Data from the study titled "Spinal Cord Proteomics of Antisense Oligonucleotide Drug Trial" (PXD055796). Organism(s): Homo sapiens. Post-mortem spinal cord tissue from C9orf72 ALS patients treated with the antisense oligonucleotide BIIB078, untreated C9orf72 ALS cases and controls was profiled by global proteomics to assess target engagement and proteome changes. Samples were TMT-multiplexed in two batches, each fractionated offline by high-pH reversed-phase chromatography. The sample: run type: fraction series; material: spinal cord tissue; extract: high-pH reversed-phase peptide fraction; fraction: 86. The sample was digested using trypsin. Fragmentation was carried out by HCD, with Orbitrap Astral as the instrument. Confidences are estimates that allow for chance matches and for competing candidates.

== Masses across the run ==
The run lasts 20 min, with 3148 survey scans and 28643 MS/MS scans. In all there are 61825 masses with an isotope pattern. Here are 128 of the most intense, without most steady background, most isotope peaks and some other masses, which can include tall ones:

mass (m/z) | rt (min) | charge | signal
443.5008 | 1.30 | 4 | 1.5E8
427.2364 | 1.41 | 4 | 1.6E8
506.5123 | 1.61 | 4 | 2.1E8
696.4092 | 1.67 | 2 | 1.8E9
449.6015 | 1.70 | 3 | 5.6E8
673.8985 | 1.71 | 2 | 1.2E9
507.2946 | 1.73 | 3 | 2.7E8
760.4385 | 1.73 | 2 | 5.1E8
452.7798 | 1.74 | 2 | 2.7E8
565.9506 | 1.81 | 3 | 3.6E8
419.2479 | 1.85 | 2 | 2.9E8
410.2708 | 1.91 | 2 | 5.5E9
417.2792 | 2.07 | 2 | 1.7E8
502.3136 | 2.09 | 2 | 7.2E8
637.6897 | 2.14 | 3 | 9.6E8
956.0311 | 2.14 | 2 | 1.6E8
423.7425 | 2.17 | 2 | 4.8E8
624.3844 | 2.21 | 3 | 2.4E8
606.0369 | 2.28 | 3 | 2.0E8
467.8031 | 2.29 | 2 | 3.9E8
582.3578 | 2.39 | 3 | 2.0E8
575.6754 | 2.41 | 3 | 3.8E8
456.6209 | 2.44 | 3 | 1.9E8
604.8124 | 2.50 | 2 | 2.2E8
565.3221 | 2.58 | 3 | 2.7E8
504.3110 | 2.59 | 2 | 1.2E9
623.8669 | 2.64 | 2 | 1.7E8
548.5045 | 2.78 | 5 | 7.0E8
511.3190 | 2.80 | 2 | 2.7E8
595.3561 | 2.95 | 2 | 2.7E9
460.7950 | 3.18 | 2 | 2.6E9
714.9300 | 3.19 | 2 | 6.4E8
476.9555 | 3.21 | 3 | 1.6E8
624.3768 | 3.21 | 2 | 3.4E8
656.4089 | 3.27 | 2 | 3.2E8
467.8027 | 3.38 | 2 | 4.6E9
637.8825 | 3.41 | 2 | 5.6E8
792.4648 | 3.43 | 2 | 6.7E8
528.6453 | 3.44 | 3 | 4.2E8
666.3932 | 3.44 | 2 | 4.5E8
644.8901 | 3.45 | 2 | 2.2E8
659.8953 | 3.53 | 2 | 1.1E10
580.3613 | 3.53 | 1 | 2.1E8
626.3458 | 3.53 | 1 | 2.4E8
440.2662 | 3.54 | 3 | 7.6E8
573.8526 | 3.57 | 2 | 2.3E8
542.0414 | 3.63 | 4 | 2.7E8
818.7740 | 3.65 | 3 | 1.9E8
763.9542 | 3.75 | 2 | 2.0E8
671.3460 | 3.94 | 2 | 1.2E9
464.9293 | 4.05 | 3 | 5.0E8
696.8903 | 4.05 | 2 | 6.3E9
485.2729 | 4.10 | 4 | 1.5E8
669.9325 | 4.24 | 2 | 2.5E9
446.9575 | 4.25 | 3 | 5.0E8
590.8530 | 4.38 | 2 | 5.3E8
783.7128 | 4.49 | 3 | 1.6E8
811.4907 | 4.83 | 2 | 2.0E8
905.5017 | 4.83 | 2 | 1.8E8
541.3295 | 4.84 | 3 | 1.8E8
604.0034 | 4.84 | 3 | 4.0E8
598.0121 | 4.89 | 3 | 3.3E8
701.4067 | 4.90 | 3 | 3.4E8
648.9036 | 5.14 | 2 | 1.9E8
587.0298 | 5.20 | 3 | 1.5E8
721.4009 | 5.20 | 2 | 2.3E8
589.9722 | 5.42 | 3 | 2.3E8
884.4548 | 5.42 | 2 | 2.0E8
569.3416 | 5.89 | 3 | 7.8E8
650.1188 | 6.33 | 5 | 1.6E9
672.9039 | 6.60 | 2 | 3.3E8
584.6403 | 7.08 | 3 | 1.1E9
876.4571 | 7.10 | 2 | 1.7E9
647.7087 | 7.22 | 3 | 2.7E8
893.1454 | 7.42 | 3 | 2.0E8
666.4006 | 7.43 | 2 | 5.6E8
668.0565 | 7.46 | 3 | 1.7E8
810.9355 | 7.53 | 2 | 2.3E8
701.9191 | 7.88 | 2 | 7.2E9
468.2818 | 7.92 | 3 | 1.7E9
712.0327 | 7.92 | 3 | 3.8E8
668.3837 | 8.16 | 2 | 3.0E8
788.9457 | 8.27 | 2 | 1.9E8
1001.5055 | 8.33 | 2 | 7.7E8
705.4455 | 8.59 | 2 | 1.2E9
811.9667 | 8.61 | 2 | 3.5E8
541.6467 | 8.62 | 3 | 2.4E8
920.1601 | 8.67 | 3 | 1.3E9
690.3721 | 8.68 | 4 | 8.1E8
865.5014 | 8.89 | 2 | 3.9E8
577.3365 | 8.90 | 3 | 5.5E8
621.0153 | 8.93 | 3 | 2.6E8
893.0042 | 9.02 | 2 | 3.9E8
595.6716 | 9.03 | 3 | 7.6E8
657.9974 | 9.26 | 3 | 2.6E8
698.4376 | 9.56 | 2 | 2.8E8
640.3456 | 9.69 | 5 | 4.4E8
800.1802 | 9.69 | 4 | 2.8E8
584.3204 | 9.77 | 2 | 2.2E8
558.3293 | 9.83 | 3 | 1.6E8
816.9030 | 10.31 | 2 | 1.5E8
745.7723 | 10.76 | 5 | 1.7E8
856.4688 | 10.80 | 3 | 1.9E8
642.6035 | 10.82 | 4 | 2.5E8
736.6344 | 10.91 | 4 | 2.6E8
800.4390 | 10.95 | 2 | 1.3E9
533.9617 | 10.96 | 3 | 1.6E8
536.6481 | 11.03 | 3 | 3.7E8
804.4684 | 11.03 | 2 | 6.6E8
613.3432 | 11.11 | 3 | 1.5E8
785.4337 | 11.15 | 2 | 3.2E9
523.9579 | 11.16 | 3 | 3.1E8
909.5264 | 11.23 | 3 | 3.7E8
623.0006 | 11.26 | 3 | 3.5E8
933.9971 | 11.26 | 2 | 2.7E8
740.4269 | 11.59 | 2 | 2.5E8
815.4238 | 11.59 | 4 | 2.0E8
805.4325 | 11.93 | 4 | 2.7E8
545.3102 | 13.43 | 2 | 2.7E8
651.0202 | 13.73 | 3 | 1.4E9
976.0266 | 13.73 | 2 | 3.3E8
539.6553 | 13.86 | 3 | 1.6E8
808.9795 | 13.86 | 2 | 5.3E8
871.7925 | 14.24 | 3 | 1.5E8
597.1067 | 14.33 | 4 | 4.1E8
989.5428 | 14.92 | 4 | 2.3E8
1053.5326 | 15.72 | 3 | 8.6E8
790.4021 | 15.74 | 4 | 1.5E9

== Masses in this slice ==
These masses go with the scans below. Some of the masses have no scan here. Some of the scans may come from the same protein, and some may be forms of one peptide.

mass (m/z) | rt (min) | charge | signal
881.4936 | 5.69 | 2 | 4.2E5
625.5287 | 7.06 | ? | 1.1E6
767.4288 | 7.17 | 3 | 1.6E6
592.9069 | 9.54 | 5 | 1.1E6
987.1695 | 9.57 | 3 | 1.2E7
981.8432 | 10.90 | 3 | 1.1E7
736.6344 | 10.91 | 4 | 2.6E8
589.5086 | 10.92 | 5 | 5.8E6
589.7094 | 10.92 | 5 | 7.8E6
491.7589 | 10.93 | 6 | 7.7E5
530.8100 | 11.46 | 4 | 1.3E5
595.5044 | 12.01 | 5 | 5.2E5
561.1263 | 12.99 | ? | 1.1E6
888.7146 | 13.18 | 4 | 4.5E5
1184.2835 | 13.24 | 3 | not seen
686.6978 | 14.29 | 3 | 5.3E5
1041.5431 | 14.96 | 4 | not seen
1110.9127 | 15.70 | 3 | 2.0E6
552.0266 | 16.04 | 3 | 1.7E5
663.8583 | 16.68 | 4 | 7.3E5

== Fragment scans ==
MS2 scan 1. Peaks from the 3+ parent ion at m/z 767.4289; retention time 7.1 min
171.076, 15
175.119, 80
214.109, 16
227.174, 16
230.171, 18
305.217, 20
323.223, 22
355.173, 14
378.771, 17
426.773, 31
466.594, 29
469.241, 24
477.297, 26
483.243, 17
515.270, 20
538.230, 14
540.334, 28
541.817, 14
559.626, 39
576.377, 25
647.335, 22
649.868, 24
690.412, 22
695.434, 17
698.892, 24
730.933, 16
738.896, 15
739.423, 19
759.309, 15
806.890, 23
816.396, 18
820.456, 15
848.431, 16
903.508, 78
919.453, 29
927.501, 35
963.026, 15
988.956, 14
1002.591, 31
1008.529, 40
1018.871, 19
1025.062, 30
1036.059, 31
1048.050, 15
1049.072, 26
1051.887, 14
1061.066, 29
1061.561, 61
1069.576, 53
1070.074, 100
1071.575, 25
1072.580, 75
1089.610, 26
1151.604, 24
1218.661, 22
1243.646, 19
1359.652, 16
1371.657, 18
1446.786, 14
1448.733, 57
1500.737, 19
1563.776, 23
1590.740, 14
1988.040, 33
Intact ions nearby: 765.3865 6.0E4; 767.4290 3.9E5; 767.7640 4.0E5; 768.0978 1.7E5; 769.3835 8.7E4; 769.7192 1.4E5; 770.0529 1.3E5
Match: (+304.21)-K(+304.21)DTEESVC(+57.02)GATLLLR
Match confidence: firm
Other contenders: none in contention
Assigned peaks: y1 = 175.119 | y8 = 903.508 | y9 = 1002.591 | y10 = 1089.610 | y11 = 1218.661 | y13 = 1448.733 | y14 = 1563.776 | b2++ = 426.773 | b3++ = 477.297 | b4++ = 541.817 | b6++ = 649.868 | y10-NH3 = 1072.580 | intact tag = 305.217

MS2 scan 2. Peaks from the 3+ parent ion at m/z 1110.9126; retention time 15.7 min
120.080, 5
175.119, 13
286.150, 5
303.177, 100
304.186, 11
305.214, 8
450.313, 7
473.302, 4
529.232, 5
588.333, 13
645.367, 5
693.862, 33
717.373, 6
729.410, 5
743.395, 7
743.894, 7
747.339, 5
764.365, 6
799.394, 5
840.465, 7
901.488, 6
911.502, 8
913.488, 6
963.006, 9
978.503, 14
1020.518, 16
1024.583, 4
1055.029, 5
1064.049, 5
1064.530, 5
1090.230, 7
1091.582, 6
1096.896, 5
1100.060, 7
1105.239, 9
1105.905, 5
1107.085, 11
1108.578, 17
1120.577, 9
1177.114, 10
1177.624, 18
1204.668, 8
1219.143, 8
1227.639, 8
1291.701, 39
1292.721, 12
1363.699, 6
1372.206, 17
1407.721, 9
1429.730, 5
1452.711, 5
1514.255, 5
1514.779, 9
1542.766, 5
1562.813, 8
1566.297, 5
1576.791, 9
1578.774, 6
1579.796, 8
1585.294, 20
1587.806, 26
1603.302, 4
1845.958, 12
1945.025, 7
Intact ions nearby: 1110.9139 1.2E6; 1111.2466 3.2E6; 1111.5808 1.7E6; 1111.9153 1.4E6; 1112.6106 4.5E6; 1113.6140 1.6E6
Match: (+304.21)-PADEIAVDRDVPWGVDSLITLAFQDQR
Match confidence: firm
Other contenders: none in contention
Assigned peaks: y1 = 175.119 | y2 = 303.177 | y6 = 764.365 | y8 = 978.503 | y9 = 1091.582 | y10 = 1204.668 | y11 = 1291.701 | y14 = 1562.813 | y16 = 1845.958 | y17 = 1945.025 | y19++ = 1108.578 | y24++ = 1372.206 | y25++ = 1429.730 | b2 = 473.302 | b3 = 588.333 | b4 = 717.373 | b6 = 901.488 | b10++ = 693.862 | b11++ = 743.395 | b15++ = 963.006 | b16++ = 1020.518 | b17++ = 1064.049 | b18++ = 1120.577 | b19++ = 1177.114 | b20++ = 1227.639 | b25++ = 1514.779 | y2-NH3 = 286.150 | y4-NH3 = 529.232 | y6-NH3 = 747.339 | y19-NH3++ = 1100.060 | y24-NH3++ = 1363.699 | b17-H2O++ = 1055.029 | b20-NH3++ = 1219.143 | p-NH3+++ = 1105.239 | Imm-F = 120.080 | intact tag = 305.214 | b11++ 13C = 743.894 | b19++ 13C = 1177.624

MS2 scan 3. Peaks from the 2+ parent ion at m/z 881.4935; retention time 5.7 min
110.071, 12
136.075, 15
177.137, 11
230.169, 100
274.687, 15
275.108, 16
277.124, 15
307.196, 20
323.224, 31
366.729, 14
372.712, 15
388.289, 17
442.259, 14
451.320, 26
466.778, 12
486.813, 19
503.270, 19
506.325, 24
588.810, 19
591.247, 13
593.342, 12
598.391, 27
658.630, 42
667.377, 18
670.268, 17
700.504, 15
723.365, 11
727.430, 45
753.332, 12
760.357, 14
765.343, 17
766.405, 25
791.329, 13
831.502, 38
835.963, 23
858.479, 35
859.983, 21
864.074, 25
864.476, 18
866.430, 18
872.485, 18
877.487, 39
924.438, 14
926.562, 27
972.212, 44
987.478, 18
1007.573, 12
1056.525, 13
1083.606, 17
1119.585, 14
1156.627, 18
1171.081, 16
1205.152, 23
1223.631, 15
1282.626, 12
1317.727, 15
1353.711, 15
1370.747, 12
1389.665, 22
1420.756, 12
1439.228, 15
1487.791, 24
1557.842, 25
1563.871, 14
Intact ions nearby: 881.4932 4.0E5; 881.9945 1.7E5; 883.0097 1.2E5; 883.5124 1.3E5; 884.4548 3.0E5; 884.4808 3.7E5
Match: (+304.21)-SR(+0.98)GC(+57.02)AVVEFK(+304.21)
Match confidence: speculative
Other contenders: none in contention
Assigned peaks: y1 = 451.320 | y2 = 598.391 | y3 = 727.430 | y7 = 1156.627 | y9 = 1370.747 | y9-NH3 = 1353.711 | p-H2O++ = 872.485

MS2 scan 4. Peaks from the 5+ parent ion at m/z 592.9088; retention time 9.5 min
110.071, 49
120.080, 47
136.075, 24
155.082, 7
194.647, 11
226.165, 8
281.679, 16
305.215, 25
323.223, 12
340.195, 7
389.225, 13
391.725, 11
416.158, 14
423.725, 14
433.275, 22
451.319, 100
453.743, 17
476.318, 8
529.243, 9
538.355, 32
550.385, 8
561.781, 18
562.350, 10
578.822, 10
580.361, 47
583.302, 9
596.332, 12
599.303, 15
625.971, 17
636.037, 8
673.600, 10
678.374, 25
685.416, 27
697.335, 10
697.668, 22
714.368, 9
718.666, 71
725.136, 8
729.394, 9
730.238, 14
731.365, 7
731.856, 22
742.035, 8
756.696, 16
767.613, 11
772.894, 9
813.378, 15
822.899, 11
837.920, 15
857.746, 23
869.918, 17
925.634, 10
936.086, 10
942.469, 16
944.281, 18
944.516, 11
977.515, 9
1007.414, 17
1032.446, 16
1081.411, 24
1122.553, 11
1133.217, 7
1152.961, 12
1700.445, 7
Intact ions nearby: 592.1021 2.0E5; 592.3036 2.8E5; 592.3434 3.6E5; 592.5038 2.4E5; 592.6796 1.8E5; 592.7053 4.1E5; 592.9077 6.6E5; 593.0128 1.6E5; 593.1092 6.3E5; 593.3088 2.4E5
Match: (+304.21)-VAM(+15.99)SHFEPNEYIHYDLLEK(+304.21) with an M+1 precursor
Match confidence: firm
Other contenders: none in contention
Assigned peaks: y1 = 451.319 | y1++ = 226.165 | y2 = 580.361 | b5++ = 423.725 | b7 = 1122.553 | b7++ = 561.781 | b10++ = 731.856 | b11++ = 813.378 | b12++ = 869.918 | b13+++ = 625.971 | b15+++ = 718.666 | y2-H2O = 562.350 | y2-H2O++ = 281.679 | internal HYD = 416.158 | internal IHYD = 529.243 | Imm-H = 110.071 | Imm-F = 120.080 | Imm-Y = 136.075 | intact tag = 305.215

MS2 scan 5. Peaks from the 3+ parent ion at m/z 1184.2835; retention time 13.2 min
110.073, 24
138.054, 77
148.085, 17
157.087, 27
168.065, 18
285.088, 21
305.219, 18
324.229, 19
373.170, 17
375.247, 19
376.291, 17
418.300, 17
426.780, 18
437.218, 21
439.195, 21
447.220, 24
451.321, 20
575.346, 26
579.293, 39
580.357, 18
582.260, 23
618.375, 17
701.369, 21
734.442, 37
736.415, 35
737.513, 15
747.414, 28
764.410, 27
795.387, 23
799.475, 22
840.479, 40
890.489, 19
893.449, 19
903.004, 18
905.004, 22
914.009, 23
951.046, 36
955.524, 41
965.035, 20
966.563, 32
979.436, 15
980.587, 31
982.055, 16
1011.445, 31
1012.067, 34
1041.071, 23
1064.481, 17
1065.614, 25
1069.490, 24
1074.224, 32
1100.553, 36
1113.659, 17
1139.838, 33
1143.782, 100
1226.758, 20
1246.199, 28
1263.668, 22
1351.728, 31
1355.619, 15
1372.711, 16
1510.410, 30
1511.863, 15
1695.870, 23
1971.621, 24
Match: (+304.21)-K(+304.21)DFNLLEQTETLGVGYGC(+57.02)PEDSLISR with an M+1 precursor
Match confidence: tentative
Other contenders: none in contention
Assigned peaks: y5 = 575.346 | b1 = 737.513 | b2++ = 426.780 | b4 = 1113.659 | b5 = 1226.758 | b10++ = 914.009 | b9-H2O++ = 840.479 | b10-H2O++ = 905.004 | b11-H2O++ = 955.524 | b12-H2O++ = 1012.067 | b13-NH3++ = 1041.071

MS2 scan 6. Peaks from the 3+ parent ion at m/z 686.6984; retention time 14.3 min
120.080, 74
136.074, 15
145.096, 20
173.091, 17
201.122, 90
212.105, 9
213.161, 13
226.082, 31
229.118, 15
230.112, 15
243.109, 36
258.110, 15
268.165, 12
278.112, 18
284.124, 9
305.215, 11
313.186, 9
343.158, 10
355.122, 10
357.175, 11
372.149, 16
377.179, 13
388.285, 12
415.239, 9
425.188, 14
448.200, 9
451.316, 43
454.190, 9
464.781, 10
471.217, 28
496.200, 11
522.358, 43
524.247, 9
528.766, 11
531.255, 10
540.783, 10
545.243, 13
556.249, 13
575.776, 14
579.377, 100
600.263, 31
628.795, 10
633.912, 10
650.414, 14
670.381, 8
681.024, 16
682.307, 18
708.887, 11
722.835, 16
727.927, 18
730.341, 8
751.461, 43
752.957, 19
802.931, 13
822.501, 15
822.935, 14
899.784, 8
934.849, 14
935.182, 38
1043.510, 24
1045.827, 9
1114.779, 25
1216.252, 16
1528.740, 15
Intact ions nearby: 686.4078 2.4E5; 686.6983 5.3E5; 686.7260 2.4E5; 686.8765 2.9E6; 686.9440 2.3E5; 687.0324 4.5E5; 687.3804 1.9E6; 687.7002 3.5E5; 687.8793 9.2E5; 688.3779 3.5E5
Match: DINQEVYNFLATAGAK(+304.21)
Match confidence: firm
Other contenders: none in contention
Assigned peaks: y1 = 451.316 | y2 = 522.358 | y3 = 579.377 | y4 = 650.414 | y5 = 751.461 | y6 = 822.501 | b2 = 229.118 | b3 = 343.158 | b4 = 471.217 | b5 = 600.263 | b4-NH3 = 454.190 | b6-NH3 = 682.307 | a2 = 201.122 | p-NH3+++ = 681.024 | internal AT-CO = 145.096 | internal AT = 173.091 | internal TAG = 230.112 | internal NQ = 243.109 | internal QE = 258.110 | internal YN = 278.112 | internal QEV = 357.175 | internal NQE = 372.149 | internal VYN = 377.179 | internal VYNF = 524.247 | Imm-F = 120.080 | Imm-Y = 136.074 | intact tag = 305.215

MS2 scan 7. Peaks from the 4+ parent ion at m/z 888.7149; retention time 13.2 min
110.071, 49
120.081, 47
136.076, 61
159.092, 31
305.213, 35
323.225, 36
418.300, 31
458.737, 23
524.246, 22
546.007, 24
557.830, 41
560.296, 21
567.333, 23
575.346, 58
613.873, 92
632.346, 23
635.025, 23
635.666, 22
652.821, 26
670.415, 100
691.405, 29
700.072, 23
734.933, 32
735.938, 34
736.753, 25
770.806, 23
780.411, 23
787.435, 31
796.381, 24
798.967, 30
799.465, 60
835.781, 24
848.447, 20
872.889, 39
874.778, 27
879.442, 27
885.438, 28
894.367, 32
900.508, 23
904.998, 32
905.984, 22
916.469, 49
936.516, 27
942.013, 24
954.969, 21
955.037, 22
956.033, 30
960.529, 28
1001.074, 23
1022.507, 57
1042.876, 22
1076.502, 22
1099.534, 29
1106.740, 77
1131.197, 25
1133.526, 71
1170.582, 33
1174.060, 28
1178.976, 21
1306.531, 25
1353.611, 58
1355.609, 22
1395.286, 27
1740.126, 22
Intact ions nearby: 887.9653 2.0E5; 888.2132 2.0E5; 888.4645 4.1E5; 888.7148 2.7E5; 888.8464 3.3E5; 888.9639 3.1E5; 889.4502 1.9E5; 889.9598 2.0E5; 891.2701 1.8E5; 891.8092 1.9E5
Match: (+304.21)-K(+304.21)DFNLLEQTETLGVGYGC(+57.02)PEDSLISR with an M+2 precursor
Match confidence: good
Other contenders: none in contention
Assigned peaks: y5 = 575.346 | y8 = 916.469 | y8++ = 458.737 | y9 = 1076.502 | y10 = 1133.526 | y12 = 1353.611 | b5++ = 613.873 | b6++ = 670.415 | b7++ = 734.933 | b8++ = 798.967 | b10-H2O++ = 904.998 | Imm-F = 120.081 | Imm-Y = 136.076 | intact tag = 305.213 | b8++ 13C = 799.465

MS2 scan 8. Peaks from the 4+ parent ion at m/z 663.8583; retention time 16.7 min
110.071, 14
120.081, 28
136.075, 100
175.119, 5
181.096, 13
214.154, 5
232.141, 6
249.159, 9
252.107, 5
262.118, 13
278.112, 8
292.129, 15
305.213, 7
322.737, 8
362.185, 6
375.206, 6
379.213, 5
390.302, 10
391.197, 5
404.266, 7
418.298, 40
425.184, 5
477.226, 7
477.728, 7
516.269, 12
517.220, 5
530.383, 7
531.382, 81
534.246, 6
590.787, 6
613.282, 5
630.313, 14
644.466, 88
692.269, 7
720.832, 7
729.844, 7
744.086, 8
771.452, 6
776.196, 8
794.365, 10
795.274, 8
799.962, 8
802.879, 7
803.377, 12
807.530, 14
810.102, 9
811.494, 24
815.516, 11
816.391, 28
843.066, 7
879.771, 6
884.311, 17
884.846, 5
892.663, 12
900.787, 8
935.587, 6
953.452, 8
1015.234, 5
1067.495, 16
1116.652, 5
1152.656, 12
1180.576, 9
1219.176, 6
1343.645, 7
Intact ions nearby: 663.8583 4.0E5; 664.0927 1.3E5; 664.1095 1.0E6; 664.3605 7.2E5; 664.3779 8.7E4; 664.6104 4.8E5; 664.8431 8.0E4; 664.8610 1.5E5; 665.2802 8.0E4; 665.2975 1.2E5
Match: (+304.21)-LLLYQLFNYLNHWNHFGR
Match confidence: firm
Other contenders: none in contention
Assigned peaks: y1 = 175.119 | y2 = 232.141 | y3 = 379.213 | y4 = 516.269 | y5 = 630.313 | y6 = 816.391 | y7 = 953.452 | y7++ = 477.226 | y8 = 1067.495 | y8++ = 534.246 | y9 = 1180.576 | y9++ = 590.787 | y10 = 1343.645 | y12++ = 802.879 | b1 = 418.298 | b2 = 531.382 | b3 = 644.466 | b4 = 807.530 | b5 = 935.587 | y3-NH3 = 362.185 | y5-NH3 = 613.282 | y11-NH3++ = 720.832 | y12-NH3++ = 794.365 | a1 = 390.302 | internal NH = 252.107 | internal FN = 262.118 | internal NY = 278.112 | internal YQ = 292.129 | internal LFN = 375.206 | internal NYL = 391.197 | internal FNY = 425.184 | Imm-H = 110.071 | Imm-F = 120.081 | Imm-Y = 136.075 | intact tag = 305.213 | y7++ 13C = 477.728 | y12++ 13C = 803.377

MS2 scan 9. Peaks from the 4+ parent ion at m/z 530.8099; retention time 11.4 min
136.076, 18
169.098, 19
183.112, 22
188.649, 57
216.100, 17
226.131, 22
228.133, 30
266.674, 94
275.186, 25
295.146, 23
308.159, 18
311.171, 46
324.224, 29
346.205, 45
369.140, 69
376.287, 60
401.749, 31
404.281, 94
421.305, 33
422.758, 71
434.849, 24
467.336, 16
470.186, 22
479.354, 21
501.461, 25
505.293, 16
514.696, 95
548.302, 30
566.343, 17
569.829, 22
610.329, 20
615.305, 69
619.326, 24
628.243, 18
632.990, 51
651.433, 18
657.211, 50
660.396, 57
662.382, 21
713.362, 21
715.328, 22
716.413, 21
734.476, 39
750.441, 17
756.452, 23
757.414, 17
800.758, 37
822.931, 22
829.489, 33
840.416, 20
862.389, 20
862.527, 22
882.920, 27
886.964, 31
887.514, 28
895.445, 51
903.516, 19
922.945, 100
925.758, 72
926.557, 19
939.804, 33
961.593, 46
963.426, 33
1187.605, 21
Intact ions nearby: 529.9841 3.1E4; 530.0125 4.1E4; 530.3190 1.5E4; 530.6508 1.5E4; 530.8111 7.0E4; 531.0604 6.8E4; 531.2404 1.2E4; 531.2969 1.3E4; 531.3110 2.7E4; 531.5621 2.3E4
Match: (+304.21)-VQQLEEQVQSLT(-18.01)K(+304.21)
Match confidence: fair
Other contenders: (+304.21)-VQQLEEQVQS(-18.01)LTK(+304.21) (speculative)
Assigned peaks under the best match: y3++ = 324.224 | y4 = 734.476 | y5 = 862.527 | y6 = 961.593 | b1 = 404.281 | b3 = 660.396 | y5-H2O++ = 422.758 | b4-NH3 = 756.452 | a1 = 376.287

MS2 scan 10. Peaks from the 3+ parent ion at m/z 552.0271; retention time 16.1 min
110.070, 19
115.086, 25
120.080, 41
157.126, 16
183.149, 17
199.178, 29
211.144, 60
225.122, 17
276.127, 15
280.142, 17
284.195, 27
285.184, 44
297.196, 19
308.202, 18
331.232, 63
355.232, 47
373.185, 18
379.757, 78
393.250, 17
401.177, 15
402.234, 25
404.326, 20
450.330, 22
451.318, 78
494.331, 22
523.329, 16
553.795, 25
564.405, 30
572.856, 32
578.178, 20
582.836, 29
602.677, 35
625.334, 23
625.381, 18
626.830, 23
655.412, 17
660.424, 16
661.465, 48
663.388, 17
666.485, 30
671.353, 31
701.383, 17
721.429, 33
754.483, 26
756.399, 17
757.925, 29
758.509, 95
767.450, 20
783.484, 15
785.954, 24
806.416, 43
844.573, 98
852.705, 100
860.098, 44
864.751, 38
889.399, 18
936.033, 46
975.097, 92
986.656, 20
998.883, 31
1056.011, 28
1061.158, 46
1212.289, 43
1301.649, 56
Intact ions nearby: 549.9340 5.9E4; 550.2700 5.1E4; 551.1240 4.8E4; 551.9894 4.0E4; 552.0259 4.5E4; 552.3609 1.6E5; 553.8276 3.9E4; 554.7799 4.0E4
Match: ILGLLAAMLPPLK(+304.21)
Match confidence: firm
Other contenders: none in contention
Assigned peaks: y1 = 451.318 | y2 = 564.405 | y3 = 661.465 | y3++ = 331.232 | y4 = 758.509 | y4++ = 379.757 | y8++ = 572.856 | b3 = 284.195 | b8 = 783.484 | a2 = 199.178 | internal GLLA = 355.232

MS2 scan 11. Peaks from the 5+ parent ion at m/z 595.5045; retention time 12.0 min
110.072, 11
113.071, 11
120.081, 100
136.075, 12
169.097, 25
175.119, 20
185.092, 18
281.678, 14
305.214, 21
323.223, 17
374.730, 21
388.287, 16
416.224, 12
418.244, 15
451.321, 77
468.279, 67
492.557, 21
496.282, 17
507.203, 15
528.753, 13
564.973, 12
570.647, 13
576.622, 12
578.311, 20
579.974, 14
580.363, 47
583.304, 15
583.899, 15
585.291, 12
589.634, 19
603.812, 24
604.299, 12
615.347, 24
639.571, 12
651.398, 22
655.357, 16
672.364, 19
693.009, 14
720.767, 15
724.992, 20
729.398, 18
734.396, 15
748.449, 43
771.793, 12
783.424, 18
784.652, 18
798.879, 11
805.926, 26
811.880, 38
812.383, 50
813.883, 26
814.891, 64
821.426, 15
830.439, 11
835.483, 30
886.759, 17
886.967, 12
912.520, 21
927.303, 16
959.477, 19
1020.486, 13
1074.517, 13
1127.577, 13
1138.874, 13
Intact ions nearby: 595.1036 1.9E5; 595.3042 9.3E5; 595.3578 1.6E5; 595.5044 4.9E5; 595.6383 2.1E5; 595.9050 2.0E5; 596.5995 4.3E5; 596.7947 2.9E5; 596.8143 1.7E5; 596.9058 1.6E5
Match: (+304.21)-YFGGTEDRLSC(+57.02)FAQ(+0.98)TVSPAEK(+304.21) with an M+1 precursor
Match confidence: good
Other contenders: none in contention
Assigned peaks: y1 = 451.321 | y2 = 580.363 | y3 = 651.398 | y4 = 748.449 | y4++ = 374.730 | y5 = 835.483 | y5++ = 418.244 | b1 = 468.279 | b2 = 615.347 | b3 = 672.364 | b4 = 729.398 | b5 = 830.439 | b6 = 959.477 | b7 = 1074.517 | y2-H2O++ = 281.678 | Imm-F = 120.081 | Imm-Y = 136.075 | intact tag = 305.214

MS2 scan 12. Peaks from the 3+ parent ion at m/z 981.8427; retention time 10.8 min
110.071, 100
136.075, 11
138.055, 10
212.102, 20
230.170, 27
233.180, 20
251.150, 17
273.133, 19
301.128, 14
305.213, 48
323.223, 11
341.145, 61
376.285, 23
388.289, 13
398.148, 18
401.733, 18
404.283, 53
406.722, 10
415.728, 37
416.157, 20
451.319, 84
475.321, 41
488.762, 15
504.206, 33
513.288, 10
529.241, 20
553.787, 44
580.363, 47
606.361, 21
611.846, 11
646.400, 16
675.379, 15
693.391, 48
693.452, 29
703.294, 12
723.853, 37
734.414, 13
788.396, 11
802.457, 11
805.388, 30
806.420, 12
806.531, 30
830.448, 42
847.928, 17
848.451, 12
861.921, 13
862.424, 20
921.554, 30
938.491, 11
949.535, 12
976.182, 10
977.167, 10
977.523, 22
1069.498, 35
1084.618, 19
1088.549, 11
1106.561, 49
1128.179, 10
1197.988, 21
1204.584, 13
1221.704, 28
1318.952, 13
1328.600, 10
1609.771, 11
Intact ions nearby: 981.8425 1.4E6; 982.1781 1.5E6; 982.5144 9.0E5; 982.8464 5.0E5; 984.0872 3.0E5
Match: (+304.21)-VAMSHFEPNEYIHYDLLEK(+304.21)
Match confidence: firm
Other contenders: none in contention
Assigned peaks: y1 = 451.319 | y2 = 580.363 | y3 = 693.452 | y4 = 806.531 | y5 = 921.554 | y6 = 1084.618 | b1 = 404.283 | b2 = 475.321 | b3 = 606.361 | b4 = 693.391 | b5 = 830.448 | b5++ = 415.728 | b6 = 977.523 | b7 = 1106.561 | b7++ = 553.787 | b10++ = 723.853 | b11 = 1609.771 | b11++ = 805.388 | b12++ = 861.921 | b15++ = 1069.498 | b4-H2O = 675.379 | b5-H2O++ = 406.722 | b7-H2O = 1088.549 | a1 = 376.285 | a5 = 802.457 | p-NH3+++ = 976.182 | internal PN = 212.102 | internal IH = 251.150 | internal HY-CO = 273.133 | internal HY = 301.128 | internal EPN = 341.145 | internal HYD = 416.157 | internal PNEY = 504.206 | internal IHYD = 529.241 | Imm-H = 110.071 | Imm-Y = 136.075 | intact tag = 305.213 | b12++ 13C = 862.424

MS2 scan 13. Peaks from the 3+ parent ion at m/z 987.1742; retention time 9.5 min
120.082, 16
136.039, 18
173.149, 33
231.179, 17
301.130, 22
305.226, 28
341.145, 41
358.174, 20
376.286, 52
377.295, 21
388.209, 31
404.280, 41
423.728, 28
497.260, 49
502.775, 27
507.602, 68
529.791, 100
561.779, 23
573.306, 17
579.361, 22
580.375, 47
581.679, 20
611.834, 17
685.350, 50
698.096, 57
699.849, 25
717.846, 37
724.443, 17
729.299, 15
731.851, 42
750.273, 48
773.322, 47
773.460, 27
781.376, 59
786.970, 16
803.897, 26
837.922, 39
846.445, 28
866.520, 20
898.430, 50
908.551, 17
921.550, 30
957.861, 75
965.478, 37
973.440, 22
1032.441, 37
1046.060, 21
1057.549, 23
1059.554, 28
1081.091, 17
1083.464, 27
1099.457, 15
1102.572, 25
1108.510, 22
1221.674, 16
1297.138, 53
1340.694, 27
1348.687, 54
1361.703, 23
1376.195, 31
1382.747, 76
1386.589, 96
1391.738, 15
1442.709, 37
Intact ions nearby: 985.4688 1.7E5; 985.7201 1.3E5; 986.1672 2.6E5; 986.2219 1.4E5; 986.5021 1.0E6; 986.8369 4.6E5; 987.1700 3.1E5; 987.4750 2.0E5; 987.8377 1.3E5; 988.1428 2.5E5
Against scan 12, this peptide measures about 15.99 Da heavier. Shared peaks include that scan's b1 and y5. Moved by the same mass, divided by the ion's charge: scan 12's b5 to 846.445, b5++ to 423.728, b7++ to 561.779, b10++ to 731.851.
Match: (+304.21)-VAM(+15.99)SHFEPNEYIHYDLLEK(+304.21)
Match confidence: good
Other contenders: none in contention
Assigned peaks: y5 = 921.550 | y7 = 1221.674 | y14++ = 1057.549 | b1 = 404.280 | b5 = 846.445 | b5++ = 423.728 | b6++ = 497.260 | b7++ = 561.779 | b10++ = 731.851 | a1 = 376.286 | Imm-F = 120.082

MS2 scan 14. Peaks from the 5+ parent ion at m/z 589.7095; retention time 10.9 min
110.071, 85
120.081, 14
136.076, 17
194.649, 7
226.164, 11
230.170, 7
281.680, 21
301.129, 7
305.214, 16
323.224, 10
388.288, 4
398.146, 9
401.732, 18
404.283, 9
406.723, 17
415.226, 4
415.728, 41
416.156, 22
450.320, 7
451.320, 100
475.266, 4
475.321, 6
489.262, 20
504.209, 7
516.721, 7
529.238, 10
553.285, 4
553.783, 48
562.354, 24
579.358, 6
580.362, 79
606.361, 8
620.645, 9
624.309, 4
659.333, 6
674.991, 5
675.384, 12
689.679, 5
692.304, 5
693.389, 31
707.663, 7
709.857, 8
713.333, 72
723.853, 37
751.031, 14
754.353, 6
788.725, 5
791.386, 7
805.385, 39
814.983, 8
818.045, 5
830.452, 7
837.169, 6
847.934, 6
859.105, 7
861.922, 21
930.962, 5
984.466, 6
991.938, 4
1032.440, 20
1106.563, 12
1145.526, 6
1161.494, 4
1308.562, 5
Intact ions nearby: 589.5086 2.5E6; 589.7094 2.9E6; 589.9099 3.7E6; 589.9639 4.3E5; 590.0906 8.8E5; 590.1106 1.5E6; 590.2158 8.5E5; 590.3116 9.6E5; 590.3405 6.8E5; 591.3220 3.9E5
Match: (+304.21)-VAMSHFEPNEYIHYDLLEK(+304.21) with an M+1 precursor
Match confidence: firm
Other contenders: none in contention
Assigned peaks: y1 = 451.320 | y1++ = 226.164 | y2 = 580.362 | b1 = 404.283 | b2 = 475.321 | b3 = 606.361 | b4 = 693.389 | b5 = 830.452 | b5++ = 415.728 | b6++ = 489.262 | b7 = 1106.563 | b7++ = 553.783 | b9++ = 659.333 | b10++ = 723.853 | b11++ = 805.385 | b12++ = 861.922 | b13+++ = 620.645 | b14+++ = 674.991 | b15+++ = 713.333 | b16+++ = 751.031 | b17+++ = 788.725 | y2-H2O = 562.354 | y2-H2O++ = 281.680 | b4-H2O = 675.384 | b5-H2O++ = 406.723 | internal HY = 301.129 | internal HYD = 416.156 | internal PNEY = 504.209 | internal IHYD = 529.238 | internal PNEYIH = 754.353 | Imm-H = 110.071 | Imm-F = 120.081 | Imm-Y = 136.076 | intact tag = 305.214

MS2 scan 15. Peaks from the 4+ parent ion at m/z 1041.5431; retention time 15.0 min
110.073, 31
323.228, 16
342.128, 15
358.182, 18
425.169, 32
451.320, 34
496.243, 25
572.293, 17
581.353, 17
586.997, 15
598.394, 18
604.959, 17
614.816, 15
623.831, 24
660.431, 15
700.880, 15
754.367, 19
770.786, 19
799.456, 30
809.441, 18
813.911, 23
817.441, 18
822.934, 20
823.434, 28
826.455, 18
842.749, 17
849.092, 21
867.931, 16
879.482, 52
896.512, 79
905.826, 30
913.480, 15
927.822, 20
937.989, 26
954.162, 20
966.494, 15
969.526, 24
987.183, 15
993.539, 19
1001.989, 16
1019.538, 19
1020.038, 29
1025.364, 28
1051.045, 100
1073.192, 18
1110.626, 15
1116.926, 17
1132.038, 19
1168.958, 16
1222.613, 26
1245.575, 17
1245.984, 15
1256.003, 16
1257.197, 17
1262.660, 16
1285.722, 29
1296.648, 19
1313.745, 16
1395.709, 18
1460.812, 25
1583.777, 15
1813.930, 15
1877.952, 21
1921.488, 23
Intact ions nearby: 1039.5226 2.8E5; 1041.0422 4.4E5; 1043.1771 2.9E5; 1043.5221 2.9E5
Match: (+304.21)-K(+304.21)GEFSGDDSLLDLDPEDTVFYVGGVPSNFK(+304.21) with an M+3 precursor
Match confidence: good
Other contenders: none in contention
Assigned peaks: y1 = 451.320 | y2 = 598.394 | y4 = 799.456 | y5 = 896.512 | y12++ = 809.441 | b10++ = 822.934 | b11++ = 879.482 | b13++ = 993.539 | b14++ = 1051.045 | y2-NH3 = 581.353 | internal DPE = 342.128 | b10++ 13C = 823.434

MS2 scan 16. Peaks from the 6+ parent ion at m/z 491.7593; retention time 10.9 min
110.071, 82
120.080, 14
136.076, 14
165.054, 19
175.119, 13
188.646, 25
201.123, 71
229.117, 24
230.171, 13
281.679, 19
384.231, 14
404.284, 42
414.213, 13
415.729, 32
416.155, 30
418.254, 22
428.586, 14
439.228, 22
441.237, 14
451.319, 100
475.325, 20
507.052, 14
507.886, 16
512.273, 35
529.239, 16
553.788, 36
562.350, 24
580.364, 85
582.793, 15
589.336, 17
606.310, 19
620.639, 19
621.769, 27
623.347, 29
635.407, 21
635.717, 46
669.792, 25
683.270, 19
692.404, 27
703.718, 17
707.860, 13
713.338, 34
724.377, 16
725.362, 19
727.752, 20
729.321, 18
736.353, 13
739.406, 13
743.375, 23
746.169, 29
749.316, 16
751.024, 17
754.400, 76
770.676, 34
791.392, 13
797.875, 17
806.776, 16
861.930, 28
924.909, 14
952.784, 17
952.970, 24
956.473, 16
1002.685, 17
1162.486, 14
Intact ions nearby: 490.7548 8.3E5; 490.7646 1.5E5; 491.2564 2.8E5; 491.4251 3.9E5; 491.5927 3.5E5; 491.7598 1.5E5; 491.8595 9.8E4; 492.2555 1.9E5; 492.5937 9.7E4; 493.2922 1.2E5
Match: (+304.21)-VAMSHFEPNEYIHYDLLEK(+304.21) with an M+2 precursor
Match confidence: firm
Other contenders: none in contention
Assigned peaks: y1 = 451.319 | y2 = 580.364 | b1 = 404.284 | b2 = 475.325 | b5++ = 415.729 | b7++ = 553.788 | b12++ = 861.930 | b13+++ = 620.639 | b15+++ = 713.338 | b16+++ = 751.024 | y2-H2O = 562.350 | y2-H2O++ = 281.679 | internal YIH = 414.213 | internal HYD = 416.155 | internal IHYD = 529.239 | Imm-H = 110.071 | Imm-F = 120.080 | Imm-Y = 136.076

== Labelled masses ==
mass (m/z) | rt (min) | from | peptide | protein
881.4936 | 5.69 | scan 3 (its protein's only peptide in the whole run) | (+304.21)-SR(+0.98)GC(+57.02)AVVEFK(+304.21) (only a guess) | HNRNPM, if the peptide is right (rests on one peptide)
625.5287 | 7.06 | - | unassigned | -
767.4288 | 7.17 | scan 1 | (+304.21)-K(+304.21)DTEESVC(+57.02)GATLLLR | ZZEF1
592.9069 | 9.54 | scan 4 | (+304.21)-VAM(+15.99)SHFEPNEYIHYDLLEK(+304.21) with an M+1 precursor | ACO2
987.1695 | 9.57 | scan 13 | (+304.21)-VAM(+15.99)SHFEPNEYIHYDLLEK(+304.21) | ACO2
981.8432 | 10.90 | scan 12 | (+304.21)-VAMSHFEPNEYIHYDLLEK(+304.21) | ACO2
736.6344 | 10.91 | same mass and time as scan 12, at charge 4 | (+304.21)-VAMSHFEPNEYIHYDLLEK(+304.21) | ACO2
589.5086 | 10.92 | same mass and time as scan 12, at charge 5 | (+304.21)-VAMSHFEPNEYIHYDLLEK(+304.21) | ACO2
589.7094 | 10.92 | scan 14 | (+304.21)-VAMSHFEPNEYIHYDLLEK(+304.21) with an M+1 precursor | ACO2
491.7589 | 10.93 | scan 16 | (+304.21)-VAMSHFEPNEYIHYDLLEK(+304.21) with an M+2 precursor | ACO2
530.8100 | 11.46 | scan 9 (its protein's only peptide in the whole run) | (+304.21)-VQQLEEQVQSLT(-18.01)K(+304.21) (site uncertain) | EMILIN1 (rests on one peptide)
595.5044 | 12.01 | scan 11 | (+304.21)-YFGGTEDRLSC(+57.02)FAQ(+0.98)TVSPAEK(+304.21) with an M+1 precursor | FSCN1
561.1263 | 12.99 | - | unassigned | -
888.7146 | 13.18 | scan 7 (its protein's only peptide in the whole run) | (+304.21)-K(+304.21)DFNLLEQTETLGVGYGC(+57.02)PEDSLISR with an M+2 precursor | LAMA4 (rests on one peptide)
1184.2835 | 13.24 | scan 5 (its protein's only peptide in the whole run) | (+304.21)-K(+304.21)DFNLLEQTETLGVGYGC(+57.02)PEDSLISR with an M+1 precursor (only a guess) | LAMA4, if the peptide is right (rests on one peptide)
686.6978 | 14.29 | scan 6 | DINQEVYNFLATAGAK(+304.21) | ACO2
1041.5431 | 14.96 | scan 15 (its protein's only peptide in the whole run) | (+304.21)-K(+304.21)GEFSGDDSLLDLDPEDTVFYVGGVPSNFK(+304.21) with an M+3 precursor | LAMA4 (rests on one peptide)
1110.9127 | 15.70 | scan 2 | (+304.21)-PADEIAVDRDVPWGVDSLITLAFQDQR | FSCN1
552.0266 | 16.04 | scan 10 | ILGLLAAMLPPLK(+304.21) | ZZEF1
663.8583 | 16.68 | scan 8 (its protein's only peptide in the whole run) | (+304.21)-LLLYQLFNYLNHWNHFGR | FN3K (rests on one peptide)

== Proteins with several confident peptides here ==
- Scans 1 and 10: 2 peptides of Zinc finger ZZ-type and EF-hand domain-containing protein 1 (ZZEF1, O43149). These scans cover residues 721-735 and 2089-2101 of its 2961 residues.
- Scans 2 and 11: 2 peptides of Fascin (FSCN1, Q16658). These scans cover residues 111-131 and 159-185 of its 493 residues.
- Scans 4, 6, 12, 13, 14 and 16: 2 peptides of Aconitate hydratase, mitochondrial (ACO2, Q99798). These scans cover residues 32-50 and 145-160 of its 780 residues.
- Scans 7 and 15: 2 peptides of Laminin subunit alpha-4 (LAMA4, Q16363). These scans cover residues 963-992 and 1210-1235 of its 1823 residues. Scan 5 may belong here too.